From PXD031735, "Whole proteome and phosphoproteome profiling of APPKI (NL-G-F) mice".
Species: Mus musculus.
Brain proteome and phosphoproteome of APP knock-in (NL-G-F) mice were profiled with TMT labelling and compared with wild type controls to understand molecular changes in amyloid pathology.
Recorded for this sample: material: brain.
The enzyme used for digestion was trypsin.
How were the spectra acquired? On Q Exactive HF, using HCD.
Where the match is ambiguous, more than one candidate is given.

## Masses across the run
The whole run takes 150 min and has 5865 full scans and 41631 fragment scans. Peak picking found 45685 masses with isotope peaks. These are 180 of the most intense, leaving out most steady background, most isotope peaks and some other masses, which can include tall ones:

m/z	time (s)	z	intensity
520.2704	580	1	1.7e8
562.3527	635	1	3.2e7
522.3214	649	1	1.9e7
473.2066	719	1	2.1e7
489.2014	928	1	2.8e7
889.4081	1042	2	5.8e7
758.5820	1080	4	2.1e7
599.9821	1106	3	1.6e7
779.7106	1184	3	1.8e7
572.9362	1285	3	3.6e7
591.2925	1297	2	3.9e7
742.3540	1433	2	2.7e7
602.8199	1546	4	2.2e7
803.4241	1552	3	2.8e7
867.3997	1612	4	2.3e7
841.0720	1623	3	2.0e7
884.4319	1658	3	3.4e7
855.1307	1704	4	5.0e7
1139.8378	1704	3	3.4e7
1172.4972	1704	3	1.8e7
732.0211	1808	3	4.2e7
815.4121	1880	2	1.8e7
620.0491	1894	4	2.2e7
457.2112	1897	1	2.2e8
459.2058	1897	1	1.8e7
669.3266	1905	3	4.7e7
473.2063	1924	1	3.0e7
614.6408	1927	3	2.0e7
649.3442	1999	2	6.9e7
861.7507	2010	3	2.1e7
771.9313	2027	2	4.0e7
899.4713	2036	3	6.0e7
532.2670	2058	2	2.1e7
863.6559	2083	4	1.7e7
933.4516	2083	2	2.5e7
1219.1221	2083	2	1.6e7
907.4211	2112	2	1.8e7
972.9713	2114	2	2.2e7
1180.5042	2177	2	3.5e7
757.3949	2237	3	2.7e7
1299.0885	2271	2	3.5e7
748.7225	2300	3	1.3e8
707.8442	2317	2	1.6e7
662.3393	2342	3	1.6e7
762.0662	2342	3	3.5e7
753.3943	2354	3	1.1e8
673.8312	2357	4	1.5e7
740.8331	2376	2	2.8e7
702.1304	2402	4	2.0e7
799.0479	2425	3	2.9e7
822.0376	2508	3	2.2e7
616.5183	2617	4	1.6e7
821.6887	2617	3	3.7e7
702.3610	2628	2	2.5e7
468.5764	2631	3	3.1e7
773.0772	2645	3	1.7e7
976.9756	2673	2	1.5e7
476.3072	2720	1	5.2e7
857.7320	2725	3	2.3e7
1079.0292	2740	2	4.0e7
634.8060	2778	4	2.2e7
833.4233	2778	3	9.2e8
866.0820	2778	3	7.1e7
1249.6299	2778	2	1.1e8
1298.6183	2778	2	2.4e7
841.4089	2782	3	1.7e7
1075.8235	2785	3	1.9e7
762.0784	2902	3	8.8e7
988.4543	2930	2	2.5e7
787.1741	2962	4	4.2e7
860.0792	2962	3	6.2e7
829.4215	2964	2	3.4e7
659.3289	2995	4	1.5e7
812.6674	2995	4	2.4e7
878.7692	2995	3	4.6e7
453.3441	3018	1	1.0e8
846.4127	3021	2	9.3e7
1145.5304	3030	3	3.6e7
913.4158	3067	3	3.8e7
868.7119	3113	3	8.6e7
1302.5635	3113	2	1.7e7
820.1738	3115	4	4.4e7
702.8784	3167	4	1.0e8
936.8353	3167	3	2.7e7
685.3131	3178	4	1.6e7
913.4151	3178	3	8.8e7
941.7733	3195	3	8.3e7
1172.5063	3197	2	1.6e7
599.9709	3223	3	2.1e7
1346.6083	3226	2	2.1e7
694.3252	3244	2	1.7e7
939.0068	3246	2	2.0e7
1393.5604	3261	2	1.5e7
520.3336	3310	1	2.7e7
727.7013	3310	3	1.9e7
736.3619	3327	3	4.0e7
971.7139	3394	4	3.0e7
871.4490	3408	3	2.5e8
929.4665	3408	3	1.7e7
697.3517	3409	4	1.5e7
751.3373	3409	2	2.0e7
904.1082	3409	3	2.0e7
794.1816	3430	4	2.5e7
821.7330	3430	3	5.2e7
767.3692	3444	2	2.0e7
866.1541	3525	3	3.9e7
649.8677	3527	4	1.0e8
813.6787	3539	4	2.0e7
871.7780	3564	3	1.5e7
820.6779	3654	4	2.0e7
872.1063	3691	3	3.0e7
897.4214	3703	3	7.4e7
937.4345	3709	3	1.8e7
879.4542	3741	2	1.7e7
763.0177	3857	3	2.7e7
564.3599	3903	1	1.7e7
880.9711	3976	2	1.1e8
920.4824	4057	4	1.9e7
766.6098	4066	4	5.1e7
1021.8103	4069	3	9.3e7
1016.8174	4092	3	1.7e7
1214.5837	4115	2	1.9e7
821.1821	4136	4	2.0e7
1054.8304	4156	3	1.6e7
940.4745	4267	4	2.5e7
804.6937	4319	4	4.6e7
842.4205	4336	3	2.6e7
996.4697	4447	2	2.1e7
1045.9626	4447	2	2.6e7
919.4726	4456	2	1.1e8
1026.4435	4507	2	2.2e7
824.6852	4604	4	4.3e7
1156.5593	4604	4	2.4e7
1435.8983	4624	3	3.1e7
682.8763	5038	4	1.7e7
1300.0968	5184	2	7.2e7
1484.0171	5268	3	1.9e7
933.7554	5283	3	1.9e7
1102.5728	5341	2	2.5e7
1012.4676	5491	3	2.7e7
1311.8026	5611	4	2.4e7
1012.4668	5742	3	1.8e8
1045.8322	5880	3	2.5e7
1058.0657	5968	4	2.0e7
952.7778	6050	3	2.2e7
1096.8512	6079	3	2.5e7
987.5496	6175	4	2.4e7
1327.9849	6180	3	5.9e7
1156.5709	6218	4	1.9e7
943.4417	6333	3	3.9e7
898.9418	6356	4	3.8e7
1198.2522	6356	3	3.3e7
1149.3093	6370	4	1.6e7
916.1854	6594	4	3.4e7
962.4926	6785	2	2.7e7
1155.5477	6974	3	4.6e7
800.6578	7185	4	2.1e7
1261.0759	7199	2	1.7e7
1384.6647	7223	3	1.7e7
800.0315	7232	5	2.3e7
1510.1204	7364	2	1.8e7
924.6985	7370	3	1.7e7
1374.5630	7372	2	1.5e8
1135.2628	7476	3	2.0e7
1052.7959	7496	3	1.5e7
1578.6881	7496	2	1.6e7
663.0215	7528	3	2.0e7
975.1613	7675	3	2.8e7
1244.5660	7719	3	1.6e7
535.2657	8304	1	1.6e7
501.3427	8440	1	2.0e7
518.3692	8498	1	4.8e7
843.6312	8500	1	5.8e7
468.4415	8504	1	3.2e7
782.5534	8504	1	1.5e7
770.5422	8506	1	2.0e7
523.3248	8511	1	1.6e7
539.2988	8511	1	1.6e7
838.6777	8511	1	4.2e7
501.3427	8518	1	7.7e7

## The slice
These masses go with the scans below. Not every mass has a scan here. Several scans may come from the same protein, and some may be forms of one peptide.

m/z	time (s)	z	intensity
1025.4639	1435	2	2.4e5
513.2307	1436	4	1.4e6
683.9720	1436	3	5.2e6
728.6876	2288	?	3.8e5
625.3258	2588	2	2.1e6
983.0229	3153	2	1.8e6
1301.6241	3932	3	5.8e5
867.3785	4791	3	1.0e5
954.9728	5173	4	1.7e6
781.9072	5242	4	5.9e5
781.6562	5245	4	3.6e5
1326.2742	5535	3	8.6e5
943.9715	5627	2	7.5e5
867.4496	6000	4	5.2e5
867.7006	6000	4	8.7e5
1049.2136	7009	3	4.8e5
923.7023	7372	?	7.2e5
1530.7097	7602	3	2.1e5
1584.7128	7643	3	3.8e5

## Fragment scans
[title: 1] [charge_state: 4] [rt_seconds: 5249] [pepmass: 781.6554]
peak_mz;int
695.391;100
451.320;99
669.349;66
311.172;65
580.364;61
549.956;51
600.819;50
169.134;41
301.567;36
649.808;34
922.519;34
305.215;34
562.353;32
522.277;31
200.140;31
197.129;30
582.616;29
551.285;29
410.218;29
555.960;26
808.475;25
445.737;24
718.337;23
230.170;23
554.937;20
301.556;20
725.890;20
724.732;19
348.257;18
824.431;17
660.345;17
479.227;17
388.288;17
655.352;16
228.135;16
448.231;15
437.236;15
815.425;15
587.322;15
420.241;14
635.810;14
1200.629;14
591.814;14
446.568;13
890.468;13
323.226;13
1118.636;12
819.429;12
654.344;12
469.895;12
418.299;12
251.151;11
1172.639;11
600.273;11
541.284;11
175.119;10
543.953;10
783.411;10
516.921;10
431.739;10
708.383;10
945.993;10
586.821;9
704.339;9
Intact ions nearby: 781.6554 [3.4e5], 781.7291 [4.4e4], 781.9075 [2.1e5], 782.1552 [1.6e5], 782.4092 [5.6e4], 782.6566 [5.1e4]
Top hit: (+304.21)-DRSSS(+79.97)APNVHINTIEPVNIDEK(+304.21)
Probability: 55%
Also possible: (+304.21)-DRSS(+79.97)SAPNVHINTIEPVNIDEK(+304.21) 25%; (+304.21)-DRS(+79.97)SSAPNVHINTIEPVNIDEK(+304.21) 20%
Assigned peaks, taking the likeliest candidate: internal PV-CO at 169.134, internal PV at 197.129, internal IN-CO at 200.140, internal IN at 228.135, internal HI at 251.151, tag ion at 305.215, internal PNV at 311.172, b5-H3PO4²⁺ at 410.218, b1 at 420.241, b6-H3PO4²⁺ at 445.737, internal PNVH at 448.231, y1 at 451.320, b10³⁺ at 479.227, b11³⁺ at 516.921, b8-H3PO4²⁺ at 551.285, b12³⁺ at 554.937, y2-H2O at 562.353, y2 at 580.364, b8²⁺ at 600.273, b9-H3PO4²⁺ at 600.819, b9²⁺ at 649.808, b10-H3PO4²⁺ at 669.349, y3 at 695.391, b10²⁺ at 718.337, b11-H3PO4²⁺ at 725.890, y4 at 808.475, b5-H3PO4 at 819.429, b6-H3PO4 at 890.468, y5 at 922.519, y7 at 1118.636, b9-H3PO4 at 1200.629

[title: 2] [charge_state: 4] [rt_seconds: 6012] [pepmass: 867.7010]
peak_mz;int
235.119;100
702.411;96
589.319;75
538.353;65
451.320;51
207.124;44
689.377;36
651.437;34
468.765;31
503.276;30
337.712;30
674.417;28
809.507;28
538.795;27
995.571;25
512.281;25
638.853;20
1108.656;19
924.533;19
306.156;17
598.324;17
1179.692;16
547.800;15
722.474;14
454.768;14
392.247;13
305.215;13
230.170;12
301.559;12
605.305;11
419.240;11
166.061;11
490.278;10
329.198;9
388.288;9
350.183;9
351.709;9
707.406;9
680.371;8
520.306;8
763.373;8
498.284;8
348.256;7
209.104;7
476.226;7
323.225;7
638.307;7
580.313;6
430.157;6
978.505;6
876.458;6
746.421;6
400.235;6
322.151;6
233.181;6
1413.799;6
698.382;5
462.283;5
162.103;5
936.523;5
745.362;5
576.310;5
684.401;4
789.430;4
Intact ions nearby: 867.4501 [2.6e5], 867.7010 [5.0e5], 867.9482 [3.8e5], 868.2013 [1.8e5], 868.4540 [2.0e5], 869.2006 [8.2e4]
Top hit: (+304.21)-SQS(+79.97)LPHSATVTLSGTSDPHALADSALSK(+304.21) isolated at M+1
Probability: 99%
Assigned peaks: internal PH-CO at 207.124, internal HA at 209.104, internal PH at 235.119, tag ion at 305.215, internal PHA at 306.156, internal PHS at 322.151, b1 at 392.247, internal PHAL at 419.240, y1 at 451.320, b6-H3PO4²⁺ at 468.765, internal PHALA at 490.278, y7²⁺ at 498.284, b2-NH3 at 503.276, b7-H3PO4²⁺ at 512.281, b2 at 520.306, y2 at 538.353, b8-H3PO4²⁺ at 547.800, b9-H3PO4²⁺ at 598.324, internal PHALAD at 605.305, b9-H2O²⁺ at 638.307, y3 at 651.437, b11-H3PO4²⁺ at 698.382, b4-H3PO4 at 702.411, y11²⁺ at 707.406, y4 at 722.474, b19³⁺ at 763.373, y5 at 809.507, y6 at 924.533, b6-H3PO4 at 936.523, b17-H3PO4²⁺ at 978.505, y7 at 995.571, y8 at 1108.656, y9 at 1179.692, y11 at 1413.799

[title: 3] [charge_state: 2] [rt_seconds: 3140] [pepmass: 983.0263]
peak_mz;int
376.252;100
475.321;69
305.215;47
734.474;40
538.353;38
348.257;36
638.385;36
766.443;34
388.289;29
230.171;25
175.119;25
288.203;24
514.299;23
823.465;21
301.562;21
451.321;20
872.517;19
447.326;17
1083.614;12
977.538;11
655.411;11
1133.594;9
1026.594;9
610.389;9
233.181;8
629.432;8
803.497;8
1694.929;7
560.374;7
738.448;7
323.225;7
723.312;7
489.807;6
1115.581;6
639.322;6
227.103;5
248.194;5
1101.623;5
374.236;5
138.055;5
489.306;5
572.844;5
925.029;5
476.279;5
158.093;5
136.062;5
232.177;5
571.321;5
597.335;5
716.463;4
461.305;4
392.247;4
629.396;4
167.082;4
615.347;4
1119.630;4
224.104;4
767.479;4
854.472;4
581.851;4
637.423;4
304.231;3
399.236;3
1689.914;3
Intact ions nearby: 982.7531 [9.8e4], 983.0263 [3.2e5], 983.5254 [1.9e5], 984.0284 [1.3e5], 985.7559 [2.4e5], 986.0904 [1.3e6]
Top hit: (+304.21)-AVYQGPGSS(+79.97)PVK(+304.21)S
Probability: 95%
Also possible: (+304.21)-AVYQGPGS(+79.97)SPVK(+304.21)S 5%
Assigned peaks, taking the likeliest candidate: tag ion at 305.215, a1 at 348.257, b1 at 376.252, a2 at 447.326, b2 at 475.321, y2 at 538.353, a3 at 610.389, y10-H3PO4²⁺ at 615.347, internal PVK(+304.21) at 629.432, y3 at 637.423, b3 at 638.385, y4-H2O at 716.463, y4 at 734.474, a4 at 738.448, b4 at 766.443, y5-H3PO4 at 803.497, b5 at 823.465, b7 at 977.538, y9-H3PO4 at 1101.623, b9-H3PO4 at 1133.594

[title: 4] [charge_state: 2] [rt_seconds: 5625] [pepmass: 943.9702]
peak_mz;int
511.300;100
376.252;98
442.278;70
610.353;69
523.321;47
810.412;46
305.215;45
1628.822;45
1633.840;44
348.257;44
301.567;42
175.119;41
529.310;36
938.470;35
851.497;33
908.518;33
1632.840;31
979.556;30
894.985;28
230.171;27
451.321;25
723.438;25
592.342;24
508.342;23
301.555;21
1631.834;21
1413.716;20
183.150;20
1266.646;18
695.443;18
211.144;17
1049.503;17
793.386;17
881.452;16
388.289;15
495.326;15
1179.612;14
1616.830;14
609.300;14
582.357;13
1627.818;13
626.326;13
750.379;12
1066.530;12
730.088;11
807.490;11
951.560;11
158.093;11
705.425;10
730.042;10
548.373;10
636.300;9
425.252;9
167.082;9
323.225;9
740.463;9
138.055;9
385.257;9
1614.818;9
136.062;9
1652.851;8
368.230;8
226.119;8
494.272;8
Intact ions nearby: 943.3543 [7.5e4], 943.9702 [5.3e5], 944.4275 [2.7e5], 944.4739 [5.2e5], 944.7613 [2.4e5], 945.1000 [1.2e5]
Top hit: (+304.21)-AFSIQGAPSDS(+79.97)GPLR
Probability: 60%
Also possible: (+304.21)-AFSIQGAPS(+79.97)DSGPLR 40%
Assigned peaks, taking the likeliest candidate: y1-NH3 at 158.093, y1 at 175.119, internal PL-CO at 183.150, internal PL at 211.144, internal GAP at 226.119, tag ion at 305.215, a1 at 348.257, y3-NH3 at 368.230, b1 at 376.252, y3 at 385.257, y4-NH3 at 425.252, y4 at 442.278, a2 at 495.326, y5-H3PO4 at 511.300, b2 at 523.321, a3 at 582.357, b3-H2O at 592.342, b3 at 610.353, y6-H3PO4 at 626.326, a4 at 695.443, b4-H2O at 705.425, b4 at 723.438, y8-H3PO4 at 810.412, b5 at 851.497, y9-H3PO4 at 881.452, prec-H3PO4²⁺ at 894.985, b6 at 908.518, y10-H3PO4 at 938.470, a7 at 951.560, b7 at 979.556, y11-H3PO4 at 1066.530, y12-H3PO4 at 1179.612, y13-H3PO4 at 1266.646, y14-H3PO4 at 1413.716

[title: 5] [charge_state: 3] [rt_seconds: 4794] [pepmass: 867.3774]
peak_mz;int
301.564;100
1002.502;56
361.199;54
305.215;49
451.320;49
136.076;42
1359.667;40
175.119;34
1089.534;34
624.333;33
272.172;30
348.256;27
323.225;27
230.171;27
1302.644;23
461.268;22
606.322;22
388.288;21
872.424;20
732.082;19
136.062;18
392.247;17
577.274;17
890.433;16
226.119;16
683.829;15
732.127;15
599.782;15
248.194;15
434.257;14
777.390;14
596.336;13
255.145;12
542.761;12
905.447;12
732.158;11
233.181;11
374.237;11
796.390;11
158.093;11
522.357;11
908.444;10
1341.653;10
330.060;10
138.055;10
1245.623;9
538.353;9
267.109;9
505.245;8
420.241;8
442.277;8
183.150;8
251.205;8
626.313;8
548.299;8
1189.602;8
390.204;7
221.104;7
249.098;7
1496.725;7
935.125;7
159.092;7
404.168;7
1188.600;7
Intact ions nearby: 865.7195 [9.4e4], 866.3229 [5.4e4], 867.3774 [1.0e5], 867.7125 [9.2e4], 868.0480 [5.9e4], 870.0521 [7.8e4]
Top hit: (+304.21)-SS(+79.97)YSS(+79.97)QHGGGVSPQSLSEWR
Probability: 45%
Also possible: (+304.21)-SS(+79.97)YS(+79.97)SQHGGGVSPQSLSEWR 30%; (+304.21)-SSYS(+79.97)S(+79.97)QHGGGVSPQSLSEWR 15%
Assigned peaks, taking the likeliest candidate: imm. Y at 136.076, y1-NH3 at 158.093, imm. W at 159.092, y1 at 175.119, tag ion at 305.215, y2 at 361.199, b1 at 392.247, b2-H3PO4 at 461.268, y4 at 577.274, b3-H3PO4 at 624.333, y6 at 777.390, y7 at 905.447, y8 at 1002.502, y9 at 1089.534, y10 at 1188.600, y10 isotope at 1189.602, y11 at 1245.623, y12 at 1302.644, y13-H2O at 1341.653, y13 at 1359.667, y14 at 1496.725

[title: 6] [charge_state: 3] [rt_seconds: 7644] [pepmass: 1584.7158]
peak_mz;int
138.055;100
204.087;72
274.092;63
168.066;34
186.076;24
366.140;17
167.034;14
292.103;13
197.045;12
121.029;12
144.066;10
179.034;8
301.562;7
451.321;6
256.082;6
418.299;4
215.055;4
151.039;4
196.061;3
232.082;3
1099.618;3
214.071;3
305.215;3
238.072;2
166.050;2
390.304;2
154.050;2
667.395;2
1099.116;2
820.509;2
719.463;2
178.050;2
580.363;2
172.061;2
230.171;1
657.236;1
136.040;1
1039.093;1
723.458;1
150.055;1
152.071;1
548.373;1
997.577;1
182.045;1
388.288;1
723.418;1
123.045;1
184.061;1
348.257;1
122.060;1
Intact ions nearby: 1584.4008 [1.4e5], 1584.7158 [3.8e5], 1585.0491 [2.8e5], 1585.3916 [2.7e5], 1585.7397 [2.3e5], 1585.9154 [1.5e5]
Top hit: (+304.21)-ISTLTFFNVSEK(+304.21) plus an N-glycan near 2758 Da; its composition is open
Probability: 90%
Assigned peaks: HexNAc fragment at 138.055, HexNAc fragment at 144.066, HexNAc-2H2O at 168.066, HexNAc-H2O at 186.076, HexNAc at 204.087, NeuAc-H2O at 274.092, NeuAc at 292.103, tag ion at 305.215, HexHexNAc at 366.140, a1 at 390.304, b1 at 418.299, y1 at 451.321, y2 at 580.363, HexHexNAcNeuAc at 657.236, y3 at 667.395, b4 at 719.463, b5 at 820.509, Y0²⁺ at 997.577, Y1²⁺ at 1099.116, Y1²⁺ isotope at 1099.618

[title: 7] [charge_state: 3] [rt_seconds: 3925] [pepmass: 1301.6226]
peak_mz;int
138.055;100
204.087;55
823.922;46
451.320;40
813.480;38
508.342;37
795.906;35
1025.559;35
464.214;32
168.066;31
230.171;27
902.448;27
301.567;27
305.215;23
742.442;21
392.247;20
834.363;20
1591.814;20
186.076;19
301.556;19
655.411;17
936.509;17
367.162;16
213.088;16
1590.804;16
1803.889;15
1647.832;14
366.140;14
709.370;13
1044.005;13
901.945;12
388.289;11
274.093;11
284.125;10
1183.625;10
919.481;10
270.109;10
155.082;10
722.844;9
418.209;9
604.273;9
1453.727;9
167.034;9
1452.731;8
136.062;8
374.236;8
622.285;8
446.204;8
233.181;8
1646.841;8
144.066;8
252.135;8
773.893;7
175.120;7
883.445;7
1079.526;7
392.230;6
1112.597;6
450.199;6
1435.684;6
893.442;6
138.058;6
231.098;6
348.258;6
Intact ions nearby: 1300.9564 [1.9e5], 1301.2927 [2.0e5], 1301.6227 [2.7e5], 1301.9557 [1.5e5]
Top hit: (+304.21)-SSTEARPGTSTAGT(+79.97)PDGPEAPPGPDASPDASFGK(+304.21) isolated at M+2
Probability: 80%
Assigned peaks: internal PPG at 252.135, internal PDG at 270.109, internal GPE at 284.125, tag ion at 305.215, internal PDGP at 367.162, b1 at 392.247, y1 at 451.320, internal PPGPD at 464.214, y2 at 508.342, y3 at 655.411, b4 at 709.370, y4 at 742.442, b14-H3PO4²⁺ at 795.906, y5 at 813.480, y14²⁺ at 823.922, b16-H3PO4²⁺ at 901.945, b16-H3PO4²⁺ isotope at 902.448, b6-NH3 at 919.481, b6 at 936.509, y7 at 1025.559, y8 at 1112.597, y9 at 1183.625, y12 at 1452.731, y12 isotope at 1453.727, b14-H3PO4 at 1590.804, b14-H3PO4 isotope at 1591.814, y14 at 1646.841, y14 isotope at 1647.832

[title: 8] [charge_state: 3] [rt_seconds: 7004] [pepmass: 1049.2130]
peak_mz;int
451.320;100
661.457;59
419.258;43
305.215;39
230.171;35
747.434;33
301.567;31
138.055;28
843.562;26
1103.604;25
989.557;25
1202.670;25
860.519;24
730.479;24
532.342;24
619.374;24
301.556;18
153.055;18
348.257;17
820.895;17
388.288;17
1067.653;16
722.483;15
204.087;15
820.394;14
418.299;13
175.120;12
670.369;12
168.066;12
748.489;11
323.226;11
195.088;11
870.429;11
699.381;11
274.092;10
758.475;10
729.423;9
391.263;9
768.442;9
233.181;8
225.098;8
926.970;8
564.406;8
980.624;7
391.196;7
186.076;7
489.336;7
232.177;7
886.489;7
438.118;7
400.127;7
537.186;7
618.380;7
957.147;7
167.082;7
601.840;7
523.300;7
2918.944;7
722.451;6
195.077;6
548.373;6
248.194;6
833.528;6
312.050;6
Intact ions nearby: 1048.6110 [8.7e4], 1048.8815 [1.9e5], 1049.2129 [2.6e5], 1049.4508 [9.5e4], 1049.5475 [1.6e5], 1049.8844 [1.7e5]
Top hit: (+304.21)-NLSQIENVHGY(+79.97)VLQSHIS(+79.97)PLK(+304.21) isolated at M+1
Probability: 95%
Assigned peaks: internal HG at 195.088, internal SH at 225.098, tag ion at 305.215, a1 at 391.263, internal GY(+79.97)V at 400.127, b1 at 419.258, internal HGY(+79.97) at 438.118, y1 at 451.320, b2 at 532.342, internal VHGY(+79.97) at 537.186, y2 at 564.406, b3 at 619.374, y3 at 661.457, b9²⁺ at 670.369, b4-H2O at 729.423, y4-H3PO4 at 730.479, b4 at 747.434, b11²⁺ at 820.394, b11²⁺ isotope at 820.895, y5-H3PO4 at 843.562, b5 at 860.519, y6-H3PO4 at 980.624, b6 at 989.557, y7-H3PO4 at 1067.653, b7 at 1103.604, b8 at 1202.670

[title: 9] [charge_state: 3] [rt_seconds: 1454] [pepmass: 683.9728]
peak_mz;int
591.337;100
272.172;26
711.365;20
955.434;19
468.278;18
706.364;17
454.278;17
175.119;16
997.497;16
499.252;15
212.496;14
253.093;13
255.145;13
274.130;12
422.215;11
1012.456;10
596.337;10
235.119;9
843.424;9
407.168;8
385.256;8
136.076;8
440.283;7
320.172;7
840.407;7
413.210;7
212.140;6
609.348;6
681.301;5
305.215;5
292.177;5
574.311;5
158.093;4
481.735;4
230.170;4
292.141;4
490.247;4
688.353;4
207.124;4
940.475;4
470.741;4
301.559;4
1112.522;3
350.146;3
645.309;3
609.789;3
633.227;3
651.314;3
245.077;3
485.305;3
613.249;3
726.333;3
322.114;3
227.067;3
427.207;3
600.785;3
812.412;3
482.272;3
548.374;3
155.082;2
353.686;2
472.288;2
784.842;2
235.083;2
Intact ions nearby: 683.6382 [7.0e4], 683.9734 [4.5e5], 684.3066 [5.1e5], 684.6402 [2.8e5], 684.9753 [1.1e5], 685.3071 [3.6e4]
Top hit: (+304.21)-YQDEDGPHDHS(+79.97)LPR
Probability: 99%
Assigned peaks: imm. Y at 136.076, internal GP at 155.082, y1-NH3 at 158.093, y1 at 175.119, internal PH-CO at 207.124, internal DE-H2O at 227.067, internal PH at 235.119, internal DE at 245.077, internal HD at 253.093, y2-NH3 at 255.145, y2 at 272.172, internal GPH at 292.141, tag ion at 305.215, internal PHD at 350.146, y6-H3PO4²⁺ at 353.686, y3 at 385.256, internal DGPH at 407.168, y7-H3PO4²⁺ at 422.215, a1 at 440.283, y4-H3PO4 at 454.278, b1 at 468.278, y8-H3PO4²⁺ at 470.741, y9-H3PO4²⁺ at 499.252, y5-H3PO4 at 591.337, b2 at 596.337, prec-H3PO4³⁺ at 651.314, b9²⁺ at 681.301, y6-H3PO4 at 706.364, b3 at 711.365, a4 at 812.412, b4 at 840.407, y7-H3PO4 at 843.424, y8-H3PO4 at 940.475, b5 at 955.434, y9-H3PO4 at 997.497, b6 at 1012.456, y10-H3PO4 at 1112.522

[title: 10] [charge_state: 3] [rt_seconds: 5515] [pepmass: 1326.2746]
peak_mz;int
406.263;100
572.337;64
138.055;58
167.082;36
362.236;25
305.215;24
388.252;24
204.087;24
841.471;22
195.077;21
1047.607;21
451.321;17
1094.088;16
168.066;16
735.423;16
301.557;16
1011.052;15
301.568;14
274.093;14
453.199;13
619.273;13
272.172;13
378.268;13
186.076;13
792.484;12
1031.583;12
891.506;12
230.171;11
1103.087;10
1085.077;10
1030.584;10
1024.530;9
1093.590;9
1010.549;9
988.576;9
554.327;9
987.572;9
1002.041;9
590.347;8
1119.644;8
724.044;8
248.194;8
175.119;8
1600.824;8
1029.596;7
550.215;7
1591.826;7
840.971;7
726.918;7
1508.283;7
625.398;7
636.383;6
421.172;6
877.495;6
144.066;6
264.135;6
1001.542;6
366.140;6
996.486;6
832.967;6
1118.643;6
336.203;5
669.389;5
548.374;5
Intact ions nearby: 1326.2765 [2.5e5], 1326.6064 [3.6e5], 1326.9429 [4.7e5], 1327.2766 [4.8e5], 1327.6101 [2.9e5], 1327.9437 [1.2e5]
Top hit: (+304.21)-TPS(+79.97)PPEEPS(+79.97)PLPS(+79.97)PTAS(+79.97)PNHTLAPASPAPVRPR
Probability: 50%
Also possible: (+304.21)-TPS(+79.97)PPEEPS(+79.97)PLPS(+79.97)PT(+79.97)ASPNHTLAPASPAPVRPR 10%; (+304.21)-TPS(+79.97)PPEEPS(+79.97)PLPSPT(+79.97)AS(+79.97)PNHTLAPASPAPVRPR 10%; (+304.21)-TPS(+79.97)PPEEPSPLPS(+79.97)PT(+79.97)AS(+79.97)PNHTLAPASPAPVRPR 10%
Assigned peaks, taking the likeliest candidate: y1 at 175.119, y2 at 272.172, tag ion at 305.215, a1 at 378.268, b1 at 406.263, internal PPEE at 453.199, b3-H3PO4 at 572.337, b4-H3PO4 at 669.389, y14²⁺ at 735.423, y7 at 792.484, y16²⁺ at 840.971, b7-H3PO4 at 1024.530, y10-H2O at 1029.596, y10-NH3 at 1030.584, y10-NH3 isotope at 1031.583, y10 at 1047.607, y11 at 1118.643

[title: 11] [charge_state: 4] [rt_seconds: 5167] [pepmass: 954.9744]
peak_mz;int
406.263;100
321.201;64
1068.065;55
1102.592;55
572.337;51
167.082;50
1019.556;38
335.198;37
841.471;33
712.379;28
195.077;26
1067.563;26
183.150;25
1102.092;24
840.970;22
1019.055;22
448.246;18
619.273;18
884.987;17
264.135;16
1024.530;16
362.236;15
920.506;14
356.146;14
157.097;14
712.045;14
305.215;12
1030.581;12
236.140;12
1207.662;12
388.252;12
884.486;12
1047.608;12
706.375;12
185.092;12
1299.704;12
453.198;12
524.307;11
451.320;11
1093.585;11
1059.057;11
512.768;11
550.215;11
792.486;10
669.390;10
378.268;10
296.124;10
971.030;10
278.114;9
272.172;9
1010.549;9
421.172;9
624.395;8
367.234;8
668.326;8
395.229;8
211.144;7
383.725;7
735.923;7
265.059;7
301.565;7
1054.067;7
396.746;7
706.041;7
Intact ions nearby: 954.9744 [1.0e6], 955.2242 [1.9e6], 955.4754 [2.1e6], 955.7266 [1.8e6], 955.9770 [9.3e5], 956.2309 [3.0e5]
Top hit: (+304.21)-TPS(+79.97)PPEEPSPLPS(+79.97)PTASPNHTLAPASPAPVRPR
Probability: 75%
Also possible: (+304.21)-TPS(+79.97)PPEEPS(+79.97)PLPSPTASPNHTLAPASPAPVRPR 10%
Assigned peaks, taking the likeliest candidate: y2 at 272.172, tag ion at 305.215, internal PEE at 356.146, a1 at 378.268, internal PSPL at 395.229, y7²⁺ at 396.746, b1 at 406.263, internal PPEE at 453.198, y10²⁺ at 524.307, b3-H3PO4 at 572.337, y5 at 624.395, b4-H3PO4 at 669.390, y7 at 792.486, y16²⁺ at 840.970, y16²⁺ isotope at 841.471, y17²⁺ at 884.486, y17²⁺ isotope at 884.987, y20-NH3²⁺ at 1010.549, y20²⁺ at 1019.055, y20²⁺ isotope at 1019.556, b7-H3PO4 at 1024.530, y10-NH3 at 1030.581, y10 at 1047.608, y22-H3PO4²⁺ at 1102.092, y22-H3PO4²⁺ isotope at 1102.592

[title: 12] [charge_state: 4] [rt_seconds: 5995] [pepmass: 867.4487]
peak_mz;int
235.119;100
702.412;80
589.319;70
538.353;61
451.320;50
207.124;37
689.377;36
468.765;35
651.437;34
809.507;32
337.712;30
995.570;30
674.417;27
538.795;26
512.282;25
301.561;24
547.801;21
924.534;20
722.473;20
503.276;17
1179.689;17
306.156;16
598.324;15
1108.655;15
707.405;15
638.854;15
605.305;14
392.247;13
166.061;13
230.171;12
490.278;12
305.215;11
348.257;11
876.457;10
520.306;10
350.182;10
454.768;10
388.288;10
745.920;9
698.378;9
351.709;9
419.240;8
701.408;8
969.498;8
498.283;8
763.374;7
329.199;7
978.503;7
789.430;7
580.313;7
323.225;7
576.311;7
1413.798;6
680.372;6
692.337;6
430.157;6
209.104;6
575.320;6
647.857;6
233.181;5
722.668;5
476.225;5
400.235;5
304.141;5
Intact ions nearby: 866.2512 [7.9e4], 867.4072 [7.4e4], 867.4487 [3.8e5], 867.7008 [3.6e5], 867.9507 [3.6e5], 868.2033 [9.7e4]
Top hit: (+304.21)-SQS(+79.97)LPHSATVTLSGTSDPHALADSALSK(+304.21)
Probability: 99%
Assigned peaks: internal PH-CO at 207.124, internal HA at 209.104, internal PH at 235.119, tag ion at 305.215, internal PHA at 306.156, b1 at 392.247, internal PHAL at 419.240, y1 at 451.320, b6-H3PO4²⁺ at 468.765, internal PHALA at 490.278, b2-NH3 at 503.276, b7-H3PO4²⁺ at 512.282, b2 at 520.306, y2 at 538.353, b8-H3PO4²⁺ at 547.801, b9-H3PO4²⁺ at 598.324, internal PHALAD at 605.305, b10-H3PO4²⁺ at 647.857, y3 at 651.437, b11-H3PO4²⁺ at 698.378, b4-H3PO4 at 702.412, y11²⁺ at 707.405, y4 at 722.473, b19³⁺ at 763.374, y5 at 809.507, y6 at 924.534, b17-H3PO4²⁺ at 978.503, y7 at 995.570, y8 at 1108.655, y9 at 1179.689, y11 at 1413.798

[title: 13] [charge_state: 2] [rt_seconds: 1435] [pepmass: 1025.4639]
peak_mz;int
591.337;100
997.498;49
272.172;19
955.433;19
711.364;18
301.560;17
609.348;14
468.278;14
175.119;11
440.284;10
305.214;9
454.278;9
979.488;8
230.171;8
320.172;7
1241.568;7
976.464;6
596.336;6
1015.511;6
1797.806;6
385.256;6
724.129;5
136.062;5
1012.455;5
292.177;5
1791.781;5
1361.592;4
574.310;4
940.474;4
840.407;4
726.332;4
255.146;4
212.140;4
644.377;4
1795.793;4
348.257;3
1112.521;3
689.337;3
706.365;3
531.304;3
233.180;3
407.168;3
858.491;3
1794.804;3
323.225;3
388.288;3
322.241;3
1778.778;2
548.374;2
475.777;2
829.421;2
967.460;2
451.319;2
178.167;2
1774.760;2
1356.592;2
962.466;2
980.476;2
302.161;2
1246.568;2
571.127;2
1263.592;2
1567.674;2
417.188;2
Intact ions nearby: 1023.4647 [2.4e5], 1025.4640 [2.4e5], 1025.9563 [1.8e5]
The same neutral mass as scan 9, in a different charge state and at about the same time. Recurring here: that scan's b2, b3, b4, b5, b6, y1, y2 and y3.
Top hit: (+304.21)-YQDEDGPHDHS(+79.97)LPR
Probability: 90%
Assigned peaks: y1 at 175.119, y2-NH3 at 255.146, y2 at 272.172, tag ion at 305.214, y3 at 385.256, internal DGPH at 407.168, a1 at 440.284, y4-H3PO4 at 454.278, b1 at 468.278, y5-H3PO4 at 591.337, b2 at 596.336, y6-H3PO4 at 706.365, b3 at 711.364, b4 at 840.407, y8-H3PO4 at 940.474, b5 at 955.433, prec-H3PO4²⁺ at 976.464, y9-H3PO4 at 997.498, b6 at 1012.455, y10-H3PO4 at 1112.521, y11-H3PO4 at 1241.568, b8 at 1246.568, y12-H3PO4 at 1356.592, b9 at 1361.592, b11-H3PO4 at 1567.674

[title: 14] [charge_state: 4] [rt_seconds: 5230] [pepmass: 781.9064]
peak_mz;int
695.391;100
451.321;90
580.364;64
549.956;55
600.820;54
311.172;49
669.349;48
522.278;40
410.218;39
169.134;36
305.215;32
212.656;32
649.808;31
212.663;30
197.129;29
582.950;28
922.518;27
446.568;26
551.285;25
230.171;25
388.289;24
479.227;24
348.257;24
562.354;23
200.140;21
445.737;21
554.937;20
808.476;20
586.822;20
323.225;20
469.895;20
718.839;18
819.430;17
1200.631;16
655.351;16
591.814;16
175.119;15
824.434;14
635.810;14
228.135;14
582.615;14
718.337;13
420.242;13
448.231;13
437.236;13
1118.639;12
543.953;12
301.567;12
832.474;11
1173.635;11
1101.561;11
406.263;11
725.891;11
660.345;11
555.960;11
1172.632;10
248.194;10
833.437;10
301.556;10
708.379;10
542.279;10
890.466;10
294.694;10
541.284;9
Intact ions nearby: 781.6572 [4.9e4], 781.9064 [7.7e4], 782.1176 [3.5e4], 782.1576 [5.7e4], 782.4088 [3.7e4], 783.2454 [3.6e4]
Top hit: (+304.21)-DRSSS(+79.97)APNVHINTIEPVNIDEK(+304.21) isolated at M+1
Probability: 65%
Also possible: (+304.21)-DRSS(+79.97)SAPNVHINTIEPVNIDEK(+304.21) isolated at M+1 20%; (+304.21)-DRS(+79.97)SSAPNVHINTIEPVNIDEK(+304.21) isolated at M+1 15%
Assigned peaks, taking the likeliest candidate: internal PV-CO at 169.134, internal PV at 197.129, internal IN-CO at 200.140, internal IN at 228.135, tag ion at 305.215, internal PNV at 311.172, b5-H3PO4²⁺ at 410.218, b1 at 420.242, b6-H3PO4²⁺ at 445.737, internal PNVH at 448.231, y1 at 451.321, b10³⁺ at 479.227, b8-H3PO4²⁺ at 551.285, b12³⁺ at 554.937, y2-H2O at 562.354, y2 at 580.364, b9-H3PO4²⁺ at 600.820, b9²⁺ at 649.808, b10-H3PO4²⁺ at 669.349, y3 at 695.391, b10²⁺ at 718.337, b10²⁺ isotope at 718.839, b11-H3PO4²⁺ at 725.891, y4 at 808.476, b5-H3PO4 at 819.430, b13-H3PO4²⁺ at 833.437, b6-H3PO4 at 890.466, y5 at 922.518, y7 at 1118.639, b9-H3PO4 at 1200.631

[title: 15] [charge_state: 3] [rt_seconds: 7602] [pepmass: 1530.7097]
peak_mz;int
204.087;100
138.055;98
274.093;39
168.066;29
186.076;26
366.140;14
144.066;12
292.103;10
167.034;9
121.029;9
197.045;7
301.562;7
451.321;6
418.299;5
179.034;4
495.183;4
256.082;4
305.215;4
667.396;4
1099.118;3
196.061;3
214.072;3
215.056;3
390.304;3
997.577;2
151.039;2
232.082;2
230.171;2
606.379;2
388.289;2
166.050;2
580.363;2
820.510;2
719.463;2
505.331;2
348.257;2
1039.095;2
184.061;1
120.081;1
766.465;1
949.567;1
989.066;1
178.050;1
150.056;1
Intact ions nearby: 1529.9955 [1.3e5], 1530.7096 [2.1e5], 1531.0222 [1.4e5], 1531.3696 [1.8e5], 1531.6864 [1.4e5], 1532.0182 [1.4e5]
Top hit: (+304.21)-ISTLTFFNVSEK(+304.21), glycosylated (about 2596 Da of glycan, composition uncertain)
Probability: 90%
Assigned peaks: imm. F at 120.081, HexNAc fragment at 138.055, HexNAc fragment at 144.066, HexNAc-2H2O at 168.066, HexNAc-H2O at 186.076, HexNAc at 204.087, NeuAc-H2O at 274.093, NeuAc at 292.103, tag ion at 305.215, HexHexNAc at 366.140, a1 at 390.304, b1 at 418.299, y1 at 451.321, b2 at 505.331, y2 at 580.363, b3 at 606.379, y3 at 667.396, b4 at 719.463, y4 at 766.465, b5 at 820.510, b6-H2O at 949.567, Y0²⁺ at 997.577, Y1²⁺ at 1099.118

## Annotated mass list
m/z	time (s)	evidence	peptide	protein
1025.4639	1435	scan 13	(+304.21)-YQDEDGPHDHS(+79.97)LPR	Dlg2
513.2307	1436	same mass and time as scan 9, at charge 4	(+304.21)-YQDEDGPHDHS(+79.97)LPR	Dlg2
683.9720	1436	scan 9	(+304.21)-YQDEDGPHDHS(+79.97)LPR	Dlg2
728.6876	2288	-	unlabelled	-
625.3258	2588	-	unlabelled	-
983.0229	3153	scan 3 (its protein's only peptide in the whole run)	(+304.21)-AVYQGPGSS(+79.97)PVK(+304.21)S (site uncertain)	Comt (rests on one peptide)
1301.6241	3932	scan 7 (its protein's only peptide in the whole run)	(+304.21)-SSTEARPGTSTAGT(+79.97)PDGPEAPPGPDASPDASFGK(+304.21) isolated at M+2 (uncertain)	Pitpnm1, if the peptide is right (rests on one peptide)
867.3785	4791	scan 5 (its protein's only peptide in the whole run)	(+304.21)-SS(+79.97)YSS(+79.97)QHGGGVSPQSLSEWR (site uncertain)	Pitpnm1 (rests on one peptide)
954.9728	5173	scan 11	(+304.21)-TPS(+79.97)PPEEPSPLPS(+79.97)PTASPNHTLAPASPAPVRPR (site uncertain)	Amph
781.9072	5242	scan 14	(+304.21)-DRSSS(+79.97)APNVHINTIEPVNIDEK(+304.21) isolated at M+1 (site uncertain)	Braf
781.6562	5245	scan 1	(+304.21)-DRSSS(+79.97)APNVHINTIEPVNIDEK(+304.21) (site uncertain)	Braf
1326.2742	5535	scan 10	(+304.21)-TPS(+79.97)PPEEPS(+79.97)PLPS(+79.97)PTAS(+79.97)PNHTLAPASPAPVRPR (uncertain)	Amph, if the peptide is right
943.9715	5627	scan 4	(+304.21)-AFSIQGAPSDS(+79.97)GPLR (site uncertain)	Amph
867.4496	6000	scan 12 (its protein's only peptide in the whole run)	(+304.21)-SQS(+79.97)LPHSATVTLSGTSDPHALADSALSK(+304.21)	Tbc1d22a (rests on one peptide)
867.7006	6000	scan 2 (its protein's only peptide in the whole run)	(+304.21)-SQS(+79.97)LPHSATVTLSGTSDPHALADSALSK(+304.21) isolated at M+1	Tbc1d22a (rests on one peptide)
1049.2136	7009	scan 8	(+304.21)-NLSQIENVHGY(+79.97)VLQSHIS(+79.97)PLK(+304.21) isolated at M+1	Dlg2
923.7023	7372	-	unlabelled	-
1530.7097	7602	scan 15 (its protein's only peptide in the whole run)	(+304.21)-ISTLTFFNVSEK(+304.21) plus an N-glycan near 2596 Da; its composition is open	Opcml (rests on one peptide)
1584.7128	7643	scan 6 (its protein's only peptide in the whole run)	(+304.21)-ISTLTFFNVSEK(+304.21) plus an N-glycan near 2758 Da; its composition is open	Opcml (rests on one peptide)

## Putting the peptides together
- Scans 4 and 11: 2 peptides of Amphiphysin (Amph, Q7TQF7). These scans cover residues 242-256 and 260-292 of its 686 residues. Scan 10 may belong here too.
- Scans 8, 9 and 13: 2 peptides of Disks large homolog 2 (Dlg2, Q91XM9). These scans cover residues 18-31 and 48-68 of its 852 residues.